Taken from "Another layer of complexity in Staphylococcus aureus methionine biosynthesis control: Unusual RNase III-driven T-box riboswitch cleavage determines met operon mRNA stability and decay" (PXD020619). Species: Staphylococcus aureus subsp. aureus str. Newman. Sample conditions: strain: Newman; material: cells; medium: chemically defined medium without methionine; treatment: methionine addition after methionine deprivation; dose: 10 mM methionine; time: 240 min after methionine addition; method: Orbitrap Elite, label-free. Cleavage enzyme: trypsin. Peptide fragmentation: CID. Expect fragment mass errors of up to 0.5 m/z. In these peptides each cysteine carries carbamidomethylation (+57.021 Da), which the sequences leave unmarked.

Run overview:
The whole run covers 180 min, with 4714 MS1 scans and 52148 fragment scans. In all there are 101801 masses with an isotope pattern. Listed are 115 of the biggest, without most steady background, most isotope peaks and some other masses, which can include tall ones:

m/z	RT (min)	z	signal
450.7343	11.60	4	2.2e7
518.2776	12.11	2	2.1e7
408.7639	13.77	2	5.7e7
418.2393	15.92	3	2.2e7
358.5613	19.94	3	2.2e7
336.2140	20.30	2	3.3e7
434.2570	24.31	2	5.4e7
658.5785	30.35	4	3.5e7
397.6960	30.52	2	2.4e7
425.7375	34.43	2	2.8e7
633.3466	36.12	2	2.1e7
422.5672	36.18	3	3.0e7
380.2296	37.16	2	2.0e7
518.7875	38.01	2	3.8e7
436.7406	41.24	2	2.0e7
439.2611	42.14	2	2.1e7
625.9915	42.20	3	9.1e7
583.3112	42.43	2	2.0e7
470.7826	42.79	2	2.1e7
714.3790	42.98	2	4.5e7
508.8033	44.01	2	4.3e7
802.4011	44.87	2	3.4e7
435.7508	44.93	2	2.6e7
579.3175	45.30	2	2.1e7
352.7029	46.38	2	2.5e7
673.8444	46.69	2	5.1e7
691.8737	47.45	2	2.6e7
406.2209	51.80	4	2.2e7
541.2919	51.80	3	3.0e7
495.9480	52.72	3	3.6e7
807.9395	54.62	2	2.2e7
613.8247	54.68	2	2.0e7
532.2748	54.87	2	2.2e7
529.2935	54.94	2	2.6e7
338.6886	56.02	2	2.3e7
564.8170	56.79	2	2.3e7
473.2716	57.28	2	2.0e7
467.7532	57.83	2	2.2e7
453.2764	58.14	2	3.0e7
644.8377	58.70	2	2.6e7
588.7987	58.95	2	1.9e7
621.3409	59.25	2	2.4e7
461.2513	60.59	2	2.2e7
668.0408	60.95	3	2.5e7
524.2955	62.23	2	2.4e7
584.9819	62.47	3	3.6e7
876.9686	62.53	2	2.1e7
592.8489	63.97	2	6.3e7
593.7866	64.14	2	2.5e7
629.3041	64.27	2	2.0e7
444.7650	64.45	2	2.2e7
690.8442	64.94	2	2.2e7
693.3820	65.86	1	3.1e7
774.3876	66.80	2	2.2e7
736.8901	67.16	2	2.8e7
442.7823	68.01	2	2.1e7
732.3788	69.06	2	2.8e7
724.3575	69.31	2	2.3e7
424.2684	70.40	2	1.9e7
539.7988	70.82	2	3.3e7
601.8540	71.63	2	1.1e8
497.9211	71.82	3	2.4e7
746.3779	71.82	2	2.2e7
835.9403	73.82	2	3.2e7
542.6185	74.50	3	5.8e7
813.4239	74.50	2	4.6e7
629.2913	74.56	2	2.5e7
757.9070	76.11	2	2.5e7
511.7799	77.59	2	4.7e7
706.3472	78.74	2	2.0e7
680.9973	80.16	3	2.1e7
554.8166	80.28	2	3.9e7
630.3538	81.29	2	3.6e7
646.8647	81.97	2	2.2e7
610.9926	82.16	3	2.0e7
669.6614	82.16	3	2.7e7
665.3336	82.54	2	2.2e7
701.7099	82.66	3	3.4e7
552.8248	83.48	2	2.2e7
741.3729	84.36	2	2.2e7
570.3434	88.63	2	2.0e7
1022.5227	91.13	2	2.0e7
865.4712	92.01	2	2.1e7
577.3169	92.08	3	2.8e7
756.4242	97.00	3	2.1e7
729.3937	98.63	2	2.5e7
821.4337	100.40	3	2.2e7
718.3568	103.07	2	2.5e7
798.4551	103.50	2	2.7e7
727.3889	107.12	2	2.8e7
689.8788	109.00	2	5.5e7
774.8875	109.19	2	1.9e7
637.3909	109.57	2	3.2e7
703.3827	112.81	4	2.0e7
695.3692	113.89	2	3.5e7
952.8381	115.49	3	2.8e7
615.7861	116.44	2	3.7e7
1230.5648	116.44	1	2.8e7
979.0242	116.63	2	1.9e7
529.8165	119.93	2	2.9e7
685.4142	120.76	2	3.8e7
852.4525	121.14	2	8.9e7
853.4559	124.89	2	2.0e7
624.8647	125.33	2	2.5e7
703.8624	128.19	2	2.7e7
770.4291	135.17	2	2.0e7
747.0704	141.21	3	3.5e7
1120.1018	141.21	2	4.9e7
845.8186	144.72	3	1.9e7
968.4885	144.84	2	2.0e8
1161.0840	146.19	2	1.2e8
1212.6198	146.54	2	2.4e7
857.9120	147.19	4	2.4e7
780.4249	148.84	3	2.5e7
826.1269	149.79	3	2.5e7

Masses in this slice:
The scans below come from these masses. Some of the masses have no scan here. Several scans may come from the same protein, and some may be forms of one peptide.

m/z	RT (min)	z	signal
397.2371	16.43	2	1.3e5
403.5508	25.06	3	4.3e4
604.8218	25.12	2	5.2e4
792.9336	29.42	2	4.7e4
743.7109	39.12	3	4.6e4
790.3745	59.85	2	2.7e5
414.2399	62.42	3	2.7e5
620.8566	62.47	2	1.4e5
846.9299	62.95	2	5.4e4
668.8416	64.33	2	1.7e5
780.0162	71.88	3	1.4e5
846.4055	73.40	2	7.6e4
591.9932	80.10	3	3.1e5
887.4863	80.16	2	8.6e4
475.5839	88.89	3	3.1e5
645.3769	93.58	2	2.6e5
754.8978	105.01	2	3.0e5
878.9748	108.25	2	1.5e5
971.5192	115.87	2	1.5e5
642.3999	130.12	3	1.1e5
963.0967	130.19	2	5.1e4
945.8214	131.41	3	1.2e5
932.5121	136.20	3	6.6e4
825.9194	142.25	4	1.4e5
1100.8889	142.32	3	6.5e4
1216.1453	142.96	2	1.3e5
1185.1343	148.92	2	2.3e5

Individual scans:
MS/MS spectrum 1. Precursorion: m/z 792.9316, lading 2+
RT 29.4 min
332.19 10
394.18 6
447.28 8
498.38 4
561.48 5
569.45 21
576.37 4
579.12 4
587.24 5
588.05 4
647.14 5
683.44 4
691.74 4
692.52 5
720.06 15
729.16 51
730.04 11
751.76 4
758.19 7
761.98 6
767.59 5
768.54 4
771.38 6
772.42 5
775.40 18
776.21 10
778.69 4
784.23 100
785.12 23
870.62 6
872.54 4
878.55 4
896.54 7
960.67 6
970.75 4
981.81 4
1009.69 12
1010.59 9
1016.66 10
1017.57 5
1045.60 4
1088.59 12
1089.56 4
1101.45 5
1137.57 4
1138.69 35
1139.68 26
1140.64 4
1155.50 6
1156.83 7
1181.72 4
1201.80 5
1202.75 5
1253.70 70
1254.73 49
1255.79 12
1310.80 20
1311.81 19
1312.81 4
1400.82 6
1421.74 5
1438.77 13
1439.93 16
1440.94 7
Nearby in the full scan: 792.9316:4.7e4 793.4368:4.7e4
Top hit: ALVERPETLEDGKK, secure, 99%
Source protein: Sodium:alanine symporter family protein (NWMN_1269, A0A0H3K8F6)
Annotated peaks:
- 784.23: prec-H2O 2+
- 1253.70: b11
- 1254.73: b11 iso1
- 1138.69: b10
- 1139.68: b10 iso1
- 569.45: b5
- 1310.80: b12
- 1311.81: b12 iso1
- 720.06: b13 2+
- 1438.77: b13
- 1009.69: b9
- 1016.66: y9
- 332.19: y3
- 1010.59: b9 iso1
- 447.28: y4
- 896.54: b8
- 1400.82: y12
- 767.59: a7
- 1017.57: y9 iso1
- 1421.74: b13-NH3
- 576.37: y5
- 878.55: b8-H2O

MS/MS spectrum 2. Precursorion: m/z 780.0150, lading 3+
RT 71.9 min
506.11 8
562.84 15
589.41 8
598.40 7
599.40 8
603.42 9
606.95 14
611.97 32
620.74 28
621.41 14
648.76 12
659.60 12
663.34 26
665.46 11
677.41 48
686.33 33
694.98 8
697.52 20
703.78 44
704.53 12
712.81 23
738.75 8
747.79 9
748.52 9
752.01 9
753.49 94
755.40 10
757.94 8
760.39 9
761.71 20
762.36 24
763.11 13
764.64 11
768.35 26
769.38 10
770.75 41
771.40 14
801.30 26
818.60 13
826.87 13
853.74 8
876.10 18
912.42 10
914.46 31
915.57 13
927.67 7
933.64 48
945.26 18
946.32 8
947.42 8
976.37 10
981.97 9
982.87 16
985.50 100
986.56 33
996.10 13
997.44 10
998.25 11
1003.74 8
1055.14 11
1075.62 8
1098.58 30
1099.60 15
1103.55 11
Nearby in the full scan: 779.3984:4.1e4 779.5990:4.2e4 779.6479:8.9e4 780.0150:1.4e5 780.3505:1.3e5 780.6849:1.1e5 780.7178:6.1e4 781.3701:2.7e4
Top hit: NDDKDNQDASHIALDSNYFR, secure, 99%
Source protein: Putative long chain fatty acid-CoA ligase VraA (NWMN_0123, A0A0H3K687)
Annotated peaks:
- 985.50: y8
- 933.64: y16 2+
- 677.41: b12 2+
- 703.78: y18 3+ or b13-H2O 2+
- 686.33: y5
- 986.56: y8 iso1
- 611.97: b11-H2O 2+
- 914.46: y7
- 1098.58: y9
- 620.74: b11 2+
- 801.30: y6
- 712.81: b13 2+
- 697.52: y12 2+
- 876.10: y15 2+
- 1099.60: y9 iso1
- 826.87: b15 2+
- 915.57: y7 iso1
- 1055.14: y18 2+
- 1103.55: b10 or y19-H2O 2+
- 997.44: y17 2+
- 599.40: y4
- 927.67: b17 2+

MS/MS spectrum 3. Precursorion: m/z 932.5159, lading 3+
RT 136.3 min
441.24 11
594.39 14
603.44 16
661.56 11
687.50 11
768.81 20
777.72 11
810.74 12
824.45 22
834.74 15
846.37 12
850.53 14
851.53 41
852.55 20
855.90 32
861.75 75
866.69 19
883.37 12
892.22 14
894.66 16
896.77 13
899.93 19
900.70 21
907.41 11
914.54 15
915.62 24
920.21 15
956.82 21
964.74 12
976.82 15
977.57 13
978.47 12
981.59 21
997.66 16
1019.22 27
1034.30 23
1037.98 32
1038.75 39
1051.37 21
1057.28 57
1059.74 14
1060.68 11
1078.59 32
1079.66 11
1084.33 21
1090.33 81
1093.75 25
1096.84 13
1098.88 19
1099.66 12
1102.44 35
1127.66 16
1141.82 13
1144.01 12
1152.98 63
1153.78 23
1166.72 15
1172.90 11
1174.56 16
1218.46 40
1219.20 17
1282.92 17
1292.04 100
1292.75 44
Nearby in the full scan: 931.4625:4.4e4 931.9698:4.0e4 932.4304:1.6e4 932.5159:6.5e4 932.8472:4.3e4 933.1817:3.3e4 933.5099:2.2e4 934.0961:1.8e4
Top hit: IVFMTQYLMNHPNKLIPLTFFVK isolated at M+1, probable, 85% / IVFMTQYLMNHPN(deam)KLIPLTFFVK, outside chance, 10%
Either deamidation, or the instrument picked a heavier isotope.
Source protein: Pur operon repressor (purR, A0A0H3KB19)
Annotated peaks, assuming the first:
- 1292.04: y21 2+
- 861.75: y21 3+
- 1152.98: y19 2+
- 851.53: y7
- 1218.46: y20 2+
- 1102.44: y18 2+
- 1037.98: y17 2+
- 956.82: y16 2+
- 852.55: y7 iso1
- 899.93: y15 2+
- 1127.66: b9
- 603.44: y10 2+
- 834.74: y14 2+
- 850.53: b14-H2O 2+ or b21 3+
- 1059.74: y9-H2O
- 883.37: b7
- 964.74: y8
- 777.72: y13 2+
- 1060.68: y9-H2O iso1

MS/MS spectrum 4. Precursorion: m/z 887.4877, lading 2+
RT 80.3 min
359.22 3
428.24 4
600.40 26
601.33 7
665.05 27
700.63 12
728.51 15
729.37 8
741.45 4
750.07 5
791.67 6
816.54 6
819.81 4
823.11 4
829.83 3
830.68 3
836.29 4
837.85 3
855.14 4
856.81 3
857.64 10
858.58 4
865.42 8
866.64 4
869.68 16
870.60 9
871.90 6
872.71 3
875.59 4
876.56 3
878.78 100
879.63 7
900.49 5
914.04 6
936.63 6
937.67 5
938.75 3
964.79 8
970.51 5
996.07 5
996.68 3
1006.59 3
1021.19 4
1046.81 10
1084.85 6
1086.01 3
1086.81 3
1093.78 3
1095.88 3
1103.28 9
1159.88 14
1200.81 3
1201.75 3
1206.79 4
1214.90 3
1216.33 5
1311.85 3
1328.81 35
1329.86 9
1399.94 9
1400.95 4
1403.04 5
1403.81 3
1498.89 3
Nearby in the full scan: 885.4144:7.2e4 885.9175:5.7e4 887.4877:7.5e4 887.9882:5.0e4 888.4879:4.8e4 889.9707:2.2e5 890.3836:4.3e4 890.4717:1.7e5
Top hit: QFVAPFNLEKPSQIR, secure, 99%
Source protein: Putative long chain fatty acid-CoA ligase VraA (NWMN_0123, A0A0H3K687)
Annotated peaks:
- 878.78: prec-H2O 2+
- 1328.81: y11
- 665.05: y11 2+
- 600.40: y5
- 728.51: y6
- 700.63: y12 2+
- 1046.81: b9
- 857.64: y7
- 1399.94: y12
- 1329.86: y11 iso1
- 729.37: y6 iso1
- 601.33: y5 iso1
- 1084.85: y9
- 750.07: y13 2+
- 900.49: b8-NH3
- 428.24: b4-H2O
- 1400.95: y12 iso1
- 858.58: y7 iso1
- 1086.01: y9 iso1
- 1214.90: y10-NH3
- 1498.89: y13
- 1311.85: y11-NH3

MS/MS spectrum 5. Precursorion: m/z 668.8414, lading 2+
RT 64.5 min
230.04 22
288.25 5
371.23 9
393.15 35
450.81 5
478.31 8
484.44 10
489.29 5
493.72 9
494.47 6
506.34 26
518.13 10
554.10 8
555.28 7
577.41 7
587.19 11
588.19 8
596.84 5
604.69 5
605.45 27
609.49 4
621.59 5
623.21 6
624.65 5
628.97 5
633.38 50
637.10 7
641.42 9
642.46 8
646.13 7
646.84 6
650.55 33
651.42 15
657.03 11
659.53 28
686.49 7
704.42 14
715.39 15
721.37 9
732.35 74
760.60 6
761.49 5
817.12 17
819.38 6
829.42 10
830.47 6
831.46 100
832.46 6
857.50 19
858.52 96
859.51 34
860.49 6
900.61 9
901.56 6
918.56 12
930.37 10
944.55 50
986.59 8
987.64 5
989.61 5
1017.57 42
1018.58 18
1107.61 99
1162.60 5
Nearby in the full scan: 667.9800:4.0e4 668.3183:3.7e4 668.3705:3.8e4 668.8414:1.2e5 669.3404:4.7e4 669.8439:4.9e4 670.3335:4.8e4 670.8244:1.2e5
Top hit: TQYIVVDDEVR, secure, 99%
Source protein: Putative long chain fatty acid-CoA ligase VraA (NWMN_0123, A0A0H3K687)
Annotated peaks:
- 831.46: y7
- 1107.61: y9
- 732.35: y6
- 944.55: y8
- 633.38: y5
- 393.15: b3
- 605.45: b5
- 506.34: b4
- 230.04: b2
- 715.39: y6-NH3
- 704.42: b6
- 478.31: a4
- 686.49: b6-H2O
- 577.41: a5
- 832.46: y7 iso1
- 819.38: b7
- 489.29: b4-NH3
- 1162.60: b10

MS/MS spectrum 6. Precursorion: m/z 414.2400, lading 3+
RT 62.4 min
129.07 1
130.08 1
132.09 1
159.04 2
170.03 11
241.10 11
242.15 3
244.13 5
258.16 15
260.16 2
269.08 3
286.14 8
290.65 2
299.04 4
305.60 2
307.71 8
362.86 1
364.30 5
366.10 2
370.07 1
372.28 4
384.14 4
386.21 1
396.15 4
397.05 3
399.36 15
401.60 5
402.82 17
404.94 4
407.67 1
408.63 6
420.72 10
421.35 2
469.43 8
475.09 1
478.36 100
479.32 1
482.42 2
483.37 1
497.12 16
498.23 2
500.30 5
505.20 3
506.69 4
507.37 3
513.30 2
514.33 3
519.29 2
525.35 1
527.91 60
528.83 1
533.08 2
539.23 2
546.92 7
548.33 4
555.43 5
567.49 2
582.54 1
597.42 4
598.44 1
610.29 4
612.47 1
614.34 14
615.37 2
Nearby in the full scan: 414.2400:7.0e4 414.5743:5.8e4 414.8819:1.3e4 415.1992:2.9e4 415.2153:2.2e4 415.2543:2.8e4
Top hit: WVDLLNQKPK, secure, 99%
Source protein: Putative long chain fatty acid-CoA ligase VraA (NWMN_0123, A0A0H3K687)
Annotated peaks:
- 478.36: y8 2+
- 527.91: y9 2+
- 258.16: a2
- 614.34: y5
- 420.72: y7 2+
- 307.71: y5 2+
- 286.14: b2
- 364.30: y6 2+
- 244.13: y2
- 500.30: y4
- 372.28: y3
- 514.33: b4
- 615.37: y5 iso1

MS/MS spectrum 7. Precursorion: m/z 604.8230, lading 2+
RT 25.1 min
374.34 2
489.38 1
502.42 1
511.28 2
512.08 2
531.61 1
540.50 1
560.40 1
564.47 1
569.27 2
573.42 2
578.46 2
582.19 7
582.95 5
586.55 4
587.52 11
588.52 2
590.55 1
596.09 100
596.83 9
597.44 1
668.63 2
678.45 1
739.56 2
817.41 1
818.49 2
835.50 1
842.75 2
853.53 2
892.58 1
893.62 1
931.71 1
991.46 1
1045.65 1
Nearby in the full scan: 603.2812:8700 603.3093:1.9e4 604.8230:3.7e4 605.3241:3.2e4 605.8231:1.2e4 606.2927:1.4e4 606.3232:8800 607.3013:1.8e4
Top hit: QNINHIDLNK, secure, 99%
Source protein: Putative long chain fatty acid-CoA ligase VraA (NWMN_0123, A0A0H3K687)
Annotated peaks:
- 596.09: prec-H2O 2+
- 853.53: y7
- 374.34: y3

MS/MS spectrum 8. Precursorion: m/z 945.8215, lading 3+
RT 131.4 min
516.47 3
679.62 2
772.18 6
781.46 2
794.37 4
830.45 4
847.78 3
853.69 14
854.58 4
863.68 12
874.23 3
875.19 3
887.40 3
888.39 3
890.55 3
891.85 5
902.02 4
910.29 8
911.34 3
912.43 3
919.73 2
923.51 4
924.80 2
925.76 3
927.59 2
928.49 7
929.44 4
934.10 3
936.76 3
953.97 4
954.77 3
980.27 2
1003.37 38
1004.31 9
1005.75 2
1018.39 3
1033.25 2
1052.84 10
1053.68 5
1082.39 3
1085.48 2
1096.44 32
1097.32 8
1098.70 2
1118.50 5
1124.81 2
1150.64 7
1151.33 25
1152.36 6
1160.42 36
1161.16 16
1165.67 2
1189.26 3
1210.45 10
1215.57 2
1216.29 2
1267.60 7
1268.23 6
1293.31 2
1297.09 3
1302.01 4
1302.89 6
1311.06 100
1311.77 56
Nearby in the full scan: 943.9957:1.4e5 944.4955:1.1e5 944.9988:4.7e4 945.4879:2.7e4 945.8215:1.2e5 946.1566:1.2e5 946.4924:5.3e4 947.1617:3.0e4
Top hit: TISDVQSVVSLYGQ(deam)SFVKDDVSIYGK, probable, 85% / TISDVQSVVSLYGQSFVKDDVSIYGK isolated at M+1, outside chance, 5%
Either deamidation, or the instrument picked a heavier isotope.
Source protein: DNA polymerase I (polA, A0A0H3K8Y7)
Annotated peaks, assuming the first:
- 1311.06: y24 2+
- 1003.37: y18 2+
- 1160.42: y21 2+
- 1096.44: y20 2+
- 853.69: y15 2+
- 1210.45: y22 2+
- 1052.84: y19 2+
- 1267.60: y23 2+
- 953.97: y17 2+
- 830.45: b8
- 781.46: y7

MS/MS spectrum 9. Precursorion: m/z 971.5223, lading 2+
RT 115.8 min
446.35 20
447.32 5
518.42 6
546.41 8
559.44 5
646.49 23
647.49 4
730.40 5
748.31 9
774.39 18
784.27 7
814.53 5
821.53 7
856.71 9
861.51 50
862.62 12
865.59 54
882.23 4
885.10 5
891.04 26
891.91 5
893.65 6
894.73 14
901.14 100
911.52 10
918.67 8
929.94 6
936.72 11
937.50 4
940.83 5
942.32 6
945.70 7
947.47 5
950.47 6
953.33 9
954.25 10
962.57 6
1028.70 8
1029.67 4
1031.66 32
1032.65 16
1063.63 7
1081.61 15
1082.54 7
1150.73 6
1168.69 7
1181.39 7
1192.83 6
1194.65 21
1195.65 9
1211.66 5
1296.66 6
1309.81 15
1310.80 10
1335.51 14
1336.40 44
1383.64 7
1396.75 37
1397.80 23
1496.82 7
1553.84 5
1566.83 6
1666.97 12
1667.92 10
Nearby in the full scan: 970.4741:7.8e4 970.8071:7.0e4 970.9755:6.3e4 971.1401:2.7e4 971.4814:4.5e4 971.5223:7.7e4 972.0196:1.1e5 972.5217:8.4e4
Top hit: IVYGISDYGLSQSLGITR, secure, 99%
Source protein: DNA polymerase I (polA, A0A0H3K8Y7)
Annotated peaks:
- 865.59: y16 2+
- 861.51: y8
- 1396.75: y13
- 1031.66: y10
- 1397.80: y13 iso1
- 646.49: y6
- 1194.65: y11
- 446.35: y4
- 774.39: y7
- 1032.65: y10 iso1
- 1081.61: b10
- 1309.81: y12
- 1666.97: b16
- 862.62: y8 iso1
- 911.52: b8
- 1310.80: y12 iso1
- 1667.92: b16 iso1
- 856.71: y16-H2O 2+
- 748.31: b7
- 1195.65: y11 iso1
- 546.41: b5
- 1383.64: b13
- 1063.63: b10-H2O
- 1082.54: b10 iso1
- 1496.82: b14
- 1168.69: b11
- 962.57: prec-H2O 2+
- 950.47: b9-H2O
- 1296.66: b12
- 1150.73: b11-H2O
- 518.42: a5
- 1566.83: y15
- 1553.84: b15
- 730.40: b7-H2O
- 447.32: y4 iso1
- 559.44: y5
- 647.49: y6 iso1

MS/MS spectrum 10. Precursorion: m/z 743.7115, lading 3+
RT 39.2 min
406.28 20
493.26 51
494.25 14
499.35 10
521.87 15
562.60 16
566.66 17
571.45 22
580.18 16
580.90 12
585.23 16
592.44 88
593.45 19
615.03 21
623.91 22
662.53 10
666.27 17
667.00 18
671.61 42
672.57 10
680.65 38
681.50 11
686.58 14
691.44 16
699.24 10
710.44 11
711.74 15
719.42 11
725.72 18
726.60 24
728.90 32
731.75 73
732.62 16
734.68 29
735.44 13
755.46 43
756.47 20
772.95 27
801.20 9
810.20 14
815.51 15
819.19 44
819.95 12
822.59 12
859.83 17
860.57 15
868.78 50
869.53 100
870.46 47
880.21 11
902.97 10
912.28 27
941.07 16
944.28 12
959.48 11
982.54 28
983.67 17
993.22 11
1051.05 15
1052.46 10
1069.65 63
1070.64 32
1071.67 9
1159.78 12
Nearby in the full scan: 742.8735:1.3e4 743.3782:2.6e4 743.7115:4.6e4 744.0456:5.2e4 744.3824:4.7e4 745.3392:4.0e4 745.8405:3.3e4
Top hit: KDNKVTEGSTVSINYVSGSSR isolated at M+1, probable, 95%
Source protein: Pur operon repressor (purR, A0A0H3KB19)
Annotated peaks:
- 869.53: y8
- 592.44: y6
- 1069.65: y10
- 493.26: y5
- 868.78: b16 2+
- 870.46: y8 iso1
- 819.19: b15 2+
- 755.46: y7
- 671.61: b13-H2O 2+
- 680.65: b13 2+
- 1070.64: y10 iso1
- 982.54: y9
- 912.28: b17 2+
- 623.91: b12 2+
- 615.03: b12-H2O 2+
- 756.47: y7 iso1
- 406.28: y4
- 593.45: y6 iso1
- 983.67: y9 iso1
- 815.51: b7
- 521.87: b10-H2O 2+
- 494.25: y5 iso1
- 822.59: y16 2+
- 959.48: b9
- 993.22: y19 2+

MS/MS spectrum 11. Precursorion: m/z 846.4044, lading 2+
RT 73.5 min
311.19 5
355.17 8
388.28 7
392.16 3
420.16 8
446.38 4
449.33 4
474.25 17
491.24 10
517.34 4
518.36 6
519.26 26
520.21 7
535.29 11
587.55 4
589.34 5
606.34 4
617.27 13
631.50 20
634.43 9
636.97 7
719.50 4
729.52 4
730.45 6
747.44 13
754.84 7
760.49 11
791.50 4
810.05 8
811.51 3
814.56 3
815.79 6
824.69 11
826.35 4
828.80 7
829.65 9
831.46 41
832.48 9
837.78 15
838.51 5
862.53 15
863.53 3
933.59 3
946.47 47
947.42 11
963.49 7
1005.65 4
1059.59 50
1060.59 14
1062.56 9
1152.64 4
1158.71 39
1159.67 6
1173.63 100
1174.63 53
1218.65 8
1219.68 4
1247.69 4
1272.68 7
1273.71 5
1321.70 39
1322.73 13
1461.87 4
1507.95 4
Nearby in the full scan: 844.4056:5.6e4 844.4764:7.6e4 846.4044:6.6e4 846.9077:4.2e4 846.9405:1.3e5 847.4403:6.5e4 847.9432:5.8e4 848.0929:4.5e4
Top hit: AGGAYVPIDPNYPSDR, uncertain, 50%
Source protein: Putative long chain fatty acid-CoA ligase VraA (NWMN_0123, A0A0H3K687), if the peptide is right
Annotated peaks:
- 1173.63: y10
- 1174.63: y10 iso1
- 946.47: y8-NH3
- 831.46: y7-NH3
- 519.26: b6
- 474.25: y4
- 947.42: y8-NH3 iso1
- 491.24: a6
- 832.48: y7-NH3 iso1
- 1218.65: b12
- 420.16: b5
- 636.97: y11 2+
- 963.49: y8
- 1272.68: y11
- 520.21: b6 iso1
- 1273.71: y11 iso1
- 729.52: b8
- 1219.68: b12 iso1
- 826.35: b9-H2O
- 392.16: a5

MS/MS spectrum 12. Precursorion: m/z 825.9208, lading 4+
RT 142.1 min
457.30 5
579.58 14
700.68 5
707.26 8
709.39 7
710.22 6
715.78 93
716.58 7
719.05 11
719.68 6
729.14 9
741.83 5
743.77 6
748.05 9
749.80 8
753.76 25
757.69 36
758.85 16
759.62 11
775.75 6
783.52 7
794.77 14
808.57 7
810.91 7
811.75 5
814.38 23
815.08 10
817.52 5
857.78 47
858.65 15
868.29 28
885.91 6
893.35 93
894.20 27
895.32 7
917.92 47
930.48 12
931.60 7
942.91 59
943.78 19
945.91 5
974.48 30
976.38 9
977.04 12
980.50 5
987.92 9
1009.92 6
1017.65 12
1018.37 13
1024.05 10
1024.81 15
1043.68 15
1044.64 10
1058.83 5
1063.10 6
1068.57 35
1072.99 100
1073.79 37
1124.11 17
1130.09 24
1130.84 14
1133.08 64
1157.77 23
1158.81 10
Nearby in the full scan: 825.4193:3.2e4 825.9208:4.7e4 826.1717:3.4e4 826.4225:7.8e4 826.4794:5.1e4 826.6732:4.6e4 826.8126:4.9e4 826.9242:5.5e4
Top hit: FKVPEDDVLNPYVASITDAIYFAKPNMDK, probable, 90%
Source protein: DNA polymerase I (polA, A0A0H3K8Y7)
Annotated peaks:
- 1072.99: y19 2+
- 893.35: y16 2+
- 715.78: y19 3+
- 942.91: y17 2+
- 857.78: y15 2+
- 757.69: y13 2+
- 753.76: y20 3+
- 1157.77: b10
- 814.38: b7-NH3 or y14 2+
- 1043.68: b9
- 794.77: b14 2+
- 579.58: b10 2+
- 930.48: b8
- 1044.64: b9 iso1
- 1158.81: b10 iso1
- 1024.05: y18 2+
- 976.38: y26 3+
- 931.60: b8 iso1

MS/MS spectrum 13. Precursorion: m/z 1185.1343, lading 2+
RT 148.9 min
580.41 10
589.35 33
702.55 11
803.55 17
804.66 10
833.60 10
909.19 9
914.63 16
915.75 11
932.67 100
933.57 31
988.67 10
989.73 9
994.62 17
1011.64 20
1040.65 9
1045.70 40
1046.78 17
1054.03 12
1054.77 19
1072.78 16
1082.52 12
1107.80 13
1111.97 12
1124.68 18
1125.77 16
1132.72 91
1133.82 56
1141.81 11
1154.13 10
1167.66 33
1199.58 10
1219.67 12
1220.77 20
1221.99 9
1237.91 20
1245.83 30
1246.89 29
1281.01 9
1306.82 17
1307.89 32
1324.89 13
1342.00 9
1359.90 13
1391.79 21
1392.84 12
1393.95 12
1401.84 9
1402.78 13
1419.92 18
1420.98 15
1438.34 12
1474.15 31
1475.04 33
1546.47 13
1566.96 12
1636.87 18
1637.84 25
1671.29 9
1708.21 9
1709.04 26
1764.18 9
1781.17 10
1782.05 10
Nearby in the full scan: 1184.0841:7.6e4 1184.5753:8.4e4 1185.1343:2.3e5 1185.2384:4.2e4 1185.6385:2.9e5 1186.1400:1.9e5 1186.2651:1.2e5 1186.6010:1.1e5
Top hit: IIYNSAAYDLLSIETLSDLVR, secure, 99%
Source protein: Putative long chain fatty acid-CoA ligase VraA (NWMN_0123, A0A0H3K687)
Annotated peaks:
- 932.67: y8
- 1132.72: y10
- 1133.82: y10 iso1
- 1045.70: y9
- 1475.04: y13 iso1
- 589.35: y5
- 933.57: y8 iso1
- 1474.15: y13
- 1245.83: y11
- 1246.89: y11 iso1
- 1237.91: b11
- 1011.64: b9
- 1220.77: b11-NH3
- 1419.92: b13-H2O
- 1636.87: y14
- 1124.68: b10
- 994.62: b9-NH3
- 1046.78: y9 iso1
- 1306.82: b12-H2O
- 803.55: y7
- 914.63: y8-H2O
- 1420.98: b13-H2O iso1
- 1324.89: b12
- 1566.96: b14
- 1219.67: b11-H2O
- 915.75: y8-H2O iso1
- 702.55: y6
- 1781.17: b16
- 804.66: y7 iso1
- 1782.05: b16 iso1
- 1708.21: y15

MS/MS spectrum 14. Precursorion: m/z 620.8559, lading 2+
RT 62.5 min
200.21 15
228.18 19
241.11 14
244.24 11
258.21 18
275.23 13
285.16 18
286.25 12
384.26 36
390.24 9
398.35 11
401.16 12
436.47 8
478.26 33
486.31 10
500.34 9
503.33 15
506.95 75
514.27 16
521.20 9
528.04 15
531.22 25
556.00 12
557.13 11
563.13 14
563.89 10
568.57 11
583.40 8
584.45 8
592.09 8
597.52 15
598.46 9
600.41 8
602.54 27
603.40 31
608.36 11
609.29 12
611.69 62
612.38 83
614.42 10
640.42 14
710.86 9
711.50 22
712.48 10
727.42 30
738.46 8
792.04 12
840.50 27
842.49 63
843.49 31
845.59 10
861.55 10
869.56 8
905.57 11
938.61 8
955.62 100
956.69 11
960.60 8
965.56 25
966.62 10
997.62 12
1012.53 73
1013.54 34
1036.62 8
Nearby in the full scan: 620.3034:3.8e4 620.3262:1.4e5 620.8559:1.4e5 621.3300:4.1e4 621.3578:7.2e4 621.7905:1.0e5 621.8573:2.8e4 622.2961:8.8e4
The same neutral mass as scan 6, in a different charge state and at about the same time. Recurring here: that scan's b4, y2, y4, y5, y8 2+ and y9 2+.
Top hit: WVDLLNQKPK, secure, 99%
Source protein: Putative long chain fatty acid-CoA ligase VraA (NWMN_0123, A0A0H3K687)
Annotated peaks:
- 955.62: y8
- 611.69: prec-H2O 2+
- 478.26: y8 2+
- 727.42: y6
- 840.50: y7
- 258.21: a2
- 514.27: b4
- 528.04: y9 2+
- 997.62: b8
- 401.16: b3
- 609.29: b5-H2O
- 956.69: y8 iso1
- 244.24: y2
- 486.31: a4
- 614.42: y5
- 500.34: y4
- 869.56: b7
- 938.61: y8-NH3
- 1036.62: y9-H2O

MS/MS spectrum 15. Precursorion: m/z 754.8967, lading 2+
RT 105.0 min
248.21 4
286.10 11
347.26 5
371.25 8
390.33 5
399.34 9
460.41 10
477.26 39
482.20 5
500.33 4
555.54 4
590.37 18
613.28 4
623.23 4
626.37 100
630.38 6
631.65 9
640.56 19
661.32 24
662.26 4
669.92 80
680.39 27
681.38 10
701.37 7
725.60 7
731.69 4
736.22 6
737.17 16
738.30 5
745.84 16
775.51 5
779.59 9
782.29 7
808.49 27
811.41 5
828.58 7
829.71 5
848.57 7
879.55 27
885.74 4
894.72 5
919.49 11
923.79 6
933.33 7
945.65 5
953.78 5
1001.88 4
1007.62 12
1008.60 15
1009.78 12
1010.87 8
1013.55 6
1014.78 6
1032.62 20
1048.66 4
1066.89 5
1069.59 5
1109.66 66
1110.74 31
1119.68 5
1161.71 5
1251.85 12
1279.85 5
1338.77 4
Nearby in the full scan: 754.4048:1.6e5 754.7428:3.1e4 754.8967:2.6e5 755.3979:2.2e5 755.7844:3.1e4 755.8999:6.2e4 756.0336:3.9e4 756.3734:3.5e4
Top hit: GISPFQAFAISAGSR, secure, 99%
Source protein: Sodium:alanine symporter family protein (NWMN_1269, A0A0H3K8F6)
Annotated peaks:
- 626.37: y12 2+
- 669.92: y13 2+
- 477.26: y5
- 808.49: y8
- 879.55: y9
- 661.32: y7
- 1032.62: b10
- 590.37: y6
- 745.84: prec-H2O 2+
- 1251.85: y12
- 1007.62: y10
- 919.49: b9
- 848.57: b8
- 701.37: b7
- 630.38: b6
- 1119.68: b11
- 390.33: y4
- 613.28: b6-NH3
- 662.26: y7 iso1
- 1338.77: y13

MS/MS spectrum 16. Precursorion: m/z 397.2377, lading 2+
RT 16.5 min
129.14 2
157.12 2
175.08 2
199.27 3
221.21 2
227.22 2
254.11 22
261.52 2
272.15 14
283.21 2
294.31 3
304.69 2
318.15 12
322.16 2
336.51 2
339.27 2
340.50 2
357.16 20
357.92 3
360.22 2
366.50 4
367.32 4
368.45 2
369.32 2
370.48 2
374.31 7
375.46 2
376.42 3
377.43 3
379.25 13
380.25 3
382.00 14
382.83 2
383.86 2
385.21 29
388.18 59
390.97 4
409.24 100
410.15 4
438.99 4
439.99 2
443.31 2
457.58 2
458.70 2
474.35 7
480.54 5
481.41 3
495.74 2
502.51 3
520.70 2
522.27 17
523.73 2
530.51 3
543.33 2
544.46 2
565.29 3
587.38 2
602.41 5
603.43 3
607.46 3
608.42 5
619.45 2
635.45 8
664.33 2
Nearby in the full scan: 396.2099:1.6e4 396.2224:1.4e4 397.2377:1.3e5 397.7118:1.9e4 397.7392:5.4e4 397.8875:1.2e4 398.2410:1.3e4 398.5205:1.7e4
Top hit: GTLIPHR, secure, 99%
Source protein: Putative long chain fatty acid-CoA ligase VraA (NWMN_0123, A0A0H3K687)
Annotated peaks:
- 409.24: y3
- 388.18: prec-H2O 2+
- 385.21: b4
- 254.11: b3-H2O
- 357.16: a4
- 522.27: y4
- 272.15: b3
- 318.15: y5 2+
- 635.45: y5
- 410.15: y3 iso1
- 367.32: b4-H2O
- 175.08: y1
- 157.12: y1-H2O
- 619.45: b6

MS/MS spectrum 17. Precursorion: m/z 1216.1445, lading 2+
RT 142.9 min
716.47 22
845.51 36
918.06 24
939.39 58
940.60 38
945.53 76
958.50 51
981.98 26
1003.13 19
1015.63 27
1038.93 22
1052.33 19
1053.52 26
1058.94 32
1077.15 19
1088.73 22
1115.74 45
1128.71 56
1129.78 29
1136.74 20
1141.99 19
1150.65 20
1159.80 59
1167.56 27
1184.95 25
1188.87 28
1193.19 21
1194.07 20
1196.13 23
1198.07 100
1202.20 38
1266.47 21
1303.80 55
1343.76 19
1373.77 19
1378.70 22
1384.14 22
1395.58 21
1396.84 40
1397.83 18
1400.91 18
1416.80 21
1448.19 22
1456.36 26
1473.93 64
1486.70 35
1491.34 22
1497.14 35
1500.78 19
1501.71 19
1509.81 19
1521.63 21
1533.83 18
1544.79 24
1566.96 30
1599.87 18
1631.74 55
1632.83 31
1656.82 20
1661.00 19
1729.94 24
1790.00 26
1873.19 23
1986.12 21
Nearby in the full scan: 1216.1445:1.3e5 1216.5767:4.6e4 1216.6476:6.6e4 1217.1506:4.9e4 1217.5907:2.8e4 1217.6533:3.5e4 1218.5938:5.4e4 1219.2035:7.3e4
Top hit: AVNFGIVYGISDYGLSQSLGITR isolated at M+1, uncertain, 60%
Source protein: DNA polymerase I (polA, A0A0H3K8Y7), if the peptide is right
Annotated peaks:
- 1396.84: y13
- 1566.96: y15
- 1729.94: y16
- 1378.70: y13-H2O
- 1656.82: b16
- 1509.81: y14
- 1397.83: y13 iso1

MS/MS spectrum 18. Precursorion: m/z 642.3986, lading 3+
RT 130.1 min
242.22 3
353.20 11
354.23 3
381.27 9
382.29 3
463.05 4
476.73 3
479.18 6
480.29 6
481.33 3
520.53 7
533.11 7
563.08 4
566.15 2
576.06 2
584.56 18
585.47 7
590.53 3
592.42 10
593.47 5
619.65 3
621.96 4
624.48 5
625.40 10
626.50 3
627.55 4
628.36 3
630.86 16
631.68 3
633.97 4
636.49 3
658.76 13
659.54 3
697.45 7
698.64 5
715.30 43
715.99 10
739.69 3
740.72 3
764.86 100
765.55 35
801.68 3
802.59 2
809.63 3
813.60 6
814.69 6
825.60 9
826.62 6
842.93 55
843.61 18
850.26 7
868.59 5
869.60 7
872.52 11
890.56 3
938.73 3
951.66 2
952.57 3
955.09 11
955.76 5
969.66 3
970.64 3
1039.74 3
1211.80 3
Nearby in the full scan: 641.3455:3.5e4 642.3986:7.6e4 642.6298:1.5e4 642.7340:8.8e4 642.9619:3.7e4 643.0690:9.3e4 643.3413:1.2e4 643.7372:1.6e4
Top hit: QLGVVLFETLQLPVIKK, secure, 99%
Source protein: DNA polymerase I (polA, A0A0H3K8Y7)
Annotated peaks:
- 764.86: y13 2+
- 842.93: y15 2+
- 715.30: y12 2+
- 584.56: y5
- 658.76: y11 2+
- 592.42: b6-H2O
- 381.27: b4-NH3
- 825.60: y7
- 520.53: y9 2+
- 697.45: y6
- 585.47: y5 iso1
- 826.62: y7 iso1
- 938.73: y8
- 242.22: b2
- 382.29: b4-NH3 iso1
- 1039.74: y9

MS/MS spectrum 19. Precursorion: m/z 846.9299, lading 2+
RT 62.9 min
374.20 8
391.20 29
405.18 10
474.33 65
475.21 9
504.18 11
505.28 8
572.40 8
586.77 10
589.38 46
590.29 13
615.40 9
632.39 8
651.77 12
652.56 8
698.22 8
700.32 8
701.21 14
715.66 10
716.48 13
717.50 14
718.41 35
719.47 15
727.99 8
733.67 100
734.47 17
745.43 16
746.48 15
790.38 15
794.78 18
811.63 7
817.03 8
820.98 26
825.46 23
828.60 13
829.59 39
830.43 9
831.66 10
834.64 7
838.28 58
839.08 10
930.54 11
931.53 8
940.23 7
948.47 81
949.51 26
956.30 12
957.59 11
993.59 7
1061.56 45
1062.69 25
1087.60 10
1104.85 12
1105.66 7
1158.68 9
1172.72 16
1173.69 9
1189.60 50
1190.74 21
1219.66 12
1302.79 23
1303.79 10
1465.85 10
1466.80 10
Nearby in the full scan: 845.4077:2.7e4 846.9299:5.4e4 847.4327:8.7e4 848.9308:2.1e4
Top hit: NIYLQITEEN(deam)GNKR, secure, 98%
Source protein: Putative long chain fatty acid-CoA ligase VraA (NWMN_0123, A0A0H3K687)
Annotated peaks:
- 733.67: y12 2+
- 948.47: y8
- 474.33: y4
- 838.28: prec-H2O 2+
- 1189.60: y10
- 589.38: y5
- 1061.56: y9
- 718.41: y6
- 391.20: b3
- 949.51: y8 iso1
- 1062.69: y9 iso1
- 1302.79: y11
- 1190.74: y10 iso1
- 745.43: b6
- 719.47: y6 iso1
- 717.50: a6
- 590.29: y5 iso1
- 1219.66: b10
- 957.59: b8-H2O
- 504.18: b4
- 1303.79: y11 iso1
- 1465.85: y12
- 1087.60: b9-NH3
- 1466.80: y12 iso1
- 475.21: y4 iso1
- 615.40: b5-NH3
- 572.40: y5-NH3
- 700.32: y6-H2O
- 374.20: b3-NH3
- 632.39: b5

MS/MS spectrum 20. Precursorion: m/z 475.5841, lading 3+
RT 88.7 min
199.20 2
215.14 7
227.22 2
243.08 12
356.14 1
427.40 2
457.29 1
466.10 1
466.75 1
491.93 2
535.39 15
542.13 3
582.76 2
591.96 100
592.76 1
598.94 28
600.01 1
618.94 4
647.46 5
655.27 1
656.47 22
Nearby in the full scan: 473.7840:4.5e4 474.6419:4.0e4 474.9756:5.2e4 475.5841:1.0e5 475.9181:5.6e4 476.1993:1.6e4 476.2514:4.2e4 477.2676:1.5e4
Top hit: IELSEVEHALER, probable, 90%
Source protein: Putative long chain fatty acid-CoA ligase VraA (NWMN_0123, A0A0H3K687)
Annotated peaks:
- 591.96: y10 2+
- 656.47: y11 2+
- 535.39: y9 2+
- 243.08: b2
- 215.14: a2
- 647.46: y11-H2O 2+

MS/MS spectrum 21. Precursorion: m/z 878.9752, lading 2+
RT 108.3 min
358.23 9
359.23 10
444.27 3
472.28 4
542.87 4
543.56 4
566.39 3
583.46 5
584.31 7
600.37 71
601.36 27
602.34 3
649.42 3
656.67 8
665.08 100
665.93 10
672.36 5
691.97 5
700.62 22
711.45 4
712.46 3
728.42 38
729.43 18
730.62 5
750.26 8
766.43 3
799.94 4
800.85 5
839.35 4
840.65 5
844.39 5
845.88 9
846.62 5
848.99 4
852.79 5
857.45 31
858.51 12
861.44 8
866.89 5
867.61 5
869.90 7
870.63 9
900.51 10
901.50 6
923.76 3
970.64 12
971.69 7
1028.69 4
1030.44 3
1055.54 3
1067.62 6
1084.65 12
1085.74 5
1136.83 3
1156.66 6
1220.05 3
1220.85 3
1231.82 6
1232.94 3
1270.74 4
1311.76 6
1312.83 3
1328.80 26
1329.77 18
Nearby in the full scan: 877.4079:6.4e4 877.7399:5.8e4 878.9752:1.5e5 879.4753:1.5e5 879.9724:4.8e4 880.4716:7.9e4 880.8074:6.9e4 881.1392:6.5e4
Against scan 4, this peptide measures about 17.03 Da lighter. The peaks in common include scan 4's y5, y6, y7, y9, y11, y11 2+, y12 2+ and y13 2+.
Top hit: (pyro)-QFVAPFNLEKPSQIR, secure, 99%
Source protein: Putative long chain fatty acid-CoA ligase VraA (NWMN_0123, A0A0H3K687)
Annotated peaks:
- 665.08: y11 2+
- 600.37: y5
- 728.42: y6
- 857.45: y7
- 601.36: y5 iso1
- 1328.80: y11
- 700.62: y12 2+
- 729.43: y6 iso1
- 1329.77: y11 iso1
- 970.64: y8
- 858.51: y7 iso1
- 1084.65: y9
- 900.51: b8
- 358.23: b3
- 750.26: y13 2+
- 971.69: y8 iso1
- 1311.76: y11-NH3
- 901.50: b8 iso1
- 1067.62: y9-NH3
- 1231.82: y10
- 583.46: y5-NH3
- 1085.74: y9 iso1
- 542.87: y9 2+
- 711.45: y6-NH3
- 1312.83: y11-NH3 iso1
- 1232.94: y10 iso1

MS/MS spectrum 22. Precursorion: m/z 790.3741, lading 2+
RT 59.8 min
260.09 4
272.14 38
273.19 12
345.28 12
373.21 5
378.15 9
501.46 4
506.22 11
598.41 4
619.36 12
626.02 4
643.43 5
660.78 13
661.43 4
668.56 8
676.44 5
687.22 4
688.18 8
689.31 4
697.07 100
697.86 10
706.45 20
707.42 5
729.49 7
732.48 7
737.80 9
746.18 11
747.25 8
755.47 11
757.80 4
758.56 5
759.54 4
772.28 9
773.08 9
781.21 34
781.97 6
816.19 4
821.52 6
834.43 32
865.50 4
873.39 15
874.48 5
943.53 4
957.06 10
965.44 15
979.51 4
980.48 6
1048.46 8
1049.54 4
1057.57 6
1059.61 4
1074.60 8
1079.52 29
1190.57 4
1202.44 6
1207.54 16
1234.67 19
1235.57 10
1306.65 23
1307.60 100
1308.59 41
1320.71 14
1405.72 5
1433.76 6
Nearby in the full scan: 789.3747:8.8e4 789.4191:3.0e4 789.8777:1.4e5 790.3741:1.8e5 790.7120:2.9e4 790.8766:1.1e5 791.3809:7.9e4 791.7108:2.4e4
Top hit: CVLQNMSQLQCAK, probable, 95%
Source protein: Putative long chain fatty acid-CoA ligase VraA (NWMN_0123, A0A0H3K687)
Annotated peaks:
- 781.21: prec-H2O 2+
- 834.43: y7
- 1079.52: y9
- 1207.54: y10
- 965.44: y8
- 1320.71: y11
- 660.78: y11 2+
- 619.36: y5
- 345.28: a3
- 746.18: b6
- 506.22: y4
- 378.15: y3
- 1074.60: b9
- 1202.44: b10
- 1057.57: b9-NH3
- 1433.76: b12
- 373.21: b3
- 1405.72: a12
- 598.41: b5-NH3
- 943.53: b8-H2O
- 260.09: b2
- 1190.57: y10-NH3

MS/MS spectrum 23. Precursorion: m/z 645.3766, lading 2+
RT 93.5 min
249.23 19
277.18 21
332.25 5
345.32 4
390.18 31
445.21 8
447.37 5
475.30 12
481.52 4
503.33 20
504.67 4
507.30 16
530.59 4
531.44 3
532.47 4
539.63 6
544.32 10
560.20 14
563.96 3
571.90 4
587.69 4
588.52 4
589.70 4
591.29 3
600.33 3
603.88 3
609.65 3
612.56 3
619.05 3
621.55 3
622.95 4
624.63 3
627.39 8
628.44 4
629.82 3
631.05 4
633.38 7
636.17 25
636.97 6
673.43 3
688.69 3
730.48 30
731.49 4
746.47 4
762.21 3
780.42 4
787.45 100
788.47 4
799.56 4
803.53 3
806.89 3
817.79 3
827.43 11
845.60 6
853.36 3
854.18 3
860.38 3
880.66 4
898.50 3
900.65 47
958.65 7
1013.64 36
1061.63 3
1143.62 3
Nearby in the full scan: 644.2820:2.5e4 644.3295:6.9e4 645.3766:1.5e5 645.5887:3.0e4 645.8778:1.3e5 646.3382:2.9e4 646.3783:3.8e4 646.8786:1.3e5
Top hit: YLLIGGEVLNAK, secure, 99%
Source protein: Putative long chain fatty acid-CoA ligase VraA (NWMN_0123, A0A0H3K687)
Annotated peaks:
- 787.45: y8
- 900.65: y9
- 1013.64: y10
- 390.18: b3
- 730.48: y7
- 636.17: prec-H2O 2+
- 277.18: b2
- 503.33: b4
- 249.23: a2
- 507.30: y10 2+
- 560.20: b5
- 475.30: a4
- 827.43: b8-H2O
- 544.32: y5
- 445.21: y4
- 958.65: b9
- 845.60: b8
- 332.25: y3
- 746.47: b7
- 731.49: y7 iso1
- 532.47: a5
- 788.47: y8 iso1
- 673.43: y6
- 1143.62: b11

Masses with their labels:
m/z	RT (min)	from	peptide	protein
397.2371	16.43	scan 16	GTLIPHR	Putative long chain fatty acid-CoA ligase VraA (A0A0H3K687)
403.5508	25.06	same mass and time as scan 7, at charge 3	QNINHIDLNK	Putative long chain fatty acid-CoA ligase VraA (A0A0H3K687)
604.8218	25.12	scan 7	QNINHIDLNK	Putative long chain fatty acid-CoA ligase VraA (A0A0H3K687)
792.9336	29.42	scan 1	ALVERPETLEDGKK	Sodium:alanine symporter family protein (A0A0H3K8F6)
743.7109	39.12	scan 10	KDNKVTEGSTVSINYVSGSSR isolated at M+1	purR
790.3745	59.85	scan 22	CVLQNMSQLQCAK	Putative long chain fatty acid-CoA ligase VraA (A0A0H3K687)
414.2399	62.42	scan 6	WVDLLNQKPK	Putative long chain fatty acid-CoA ligase VraA (A0A0H3K687)
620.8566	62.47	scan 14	WVDLLNQKPK	Putative long chain fatty acid-CoA ligase VraA (A0A0H3K687)
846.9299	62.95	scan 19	NIYLQITEEN(deam)GNKR	Putative long chain fatty acid-CoA ligase VraA (A0A0H3K687)
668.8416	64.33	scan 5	TQYIVVDDEVR	Putative long chain fatty acid-CoA ligase VraA (A0A0H3K687)
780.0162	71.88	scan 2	NDDKDNQDASHIALDSNYFR	Putative long chain fatty acid-CoA ligase VraA (A0A0H3K687)
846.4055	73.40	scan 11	AGGAYVPIDPNYPSDR (only a guess)	Putative long chain fatty acid-CoA ligase VraA (A0A0H3K687), if the peptide is right
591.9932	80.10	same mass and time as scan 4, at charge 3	QFVAPFNLEKPSQIR	Putative long chain fatty acid-CoA ligase VraA (A0A0H3K687)
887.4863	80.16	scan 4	QFVAPFNLEKPSQIR	Putative long chain fatty acid-CoA ligase VraA (A0A0H3K687)
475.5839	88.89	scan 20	IELSEVEHALER	Putative long chain fatty acid-CoA ligase VraA (A0A0H3K687)
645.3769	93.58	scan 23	YLLIGGEVLNAK	Putative long chain fatty acid-CoA ligase VraA (A0A0H3K687)
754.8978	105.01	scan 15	GISPFQAFAISAGSR	Sodium:alanine symporter family protein (A0A0H3K8F6)
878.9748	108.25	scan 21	(pyro)-QFVAPFNLEKPSQIR	Putative long chain fatty acid-CoA ligase VraA (A0A0H3K687)
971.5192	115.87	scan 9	IVYGISDYGLSQSLGITR	polA
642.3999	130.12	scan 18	QLGVVLFETLQLPVIKK	polA
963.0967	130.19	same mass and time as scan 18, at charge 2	QLGVVLFETLQLPVIKK	polA
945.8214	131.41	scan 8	TISDVQSVVSLYGQ(deam)SFVKDDVSIYGK	polA
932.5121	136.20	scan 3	IVFMTQYLMNHPNKLIPLTFFVK isolated at M+1	purR
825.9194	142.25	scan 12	FKVPEDDVLNPYVASITDAIYFAKPNMDK	polA
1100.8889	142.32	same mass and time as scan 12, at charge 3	FKVPEDDVLNPYVASITDAIYFAKPNMDK	polA
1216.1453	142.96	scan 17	AVNFGIVYGISDYGLSQSLGITR isolated at M+1 (uncertain)	polA, if the peptide is right
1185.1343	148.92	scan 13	IIYNSAAYDLLSIETLSDLVR	Putative long chain fatty acid-CoA ligase VraA (A0A0H3K687)

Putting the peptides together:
- Scans 1 and 15: 2 peptides of Sodium:alanine symporter family protein (NWMN_1269, A0A0H3K8F6). These scans cover residues 57-85 of its 486 residues.
- Scans 2, 4, 5, 6, 7, 13, 14, 16, 19, 20, 21, 22 and 23: 11 peptides of Putative long chain fatty acid-CoA ligase VraA (NWMN_0123, A0A0H3K687). These scans cover residues 166-185, 283-295, 345-379, 524-533, 566-572, 666-687, 809-820, 1050-1060 and 1087-1101 of its 2389 residues. Scan 11 may belong here too.
- Scans 3 and 10: 2 peptides of Pur operon repressor (purR, A0A0H3KB19). These scans cover residues 9-31 and 161-181 of its 274 residues.
- Scans 8, 9, 12 and 18: 4 peptides of DNA polymerase I (polA, A0A0H3K8Y7). These scans cover residues 407-432, 436-464, 534-550 and 712-729 of its 876 residues. Scan 17 may belong here too.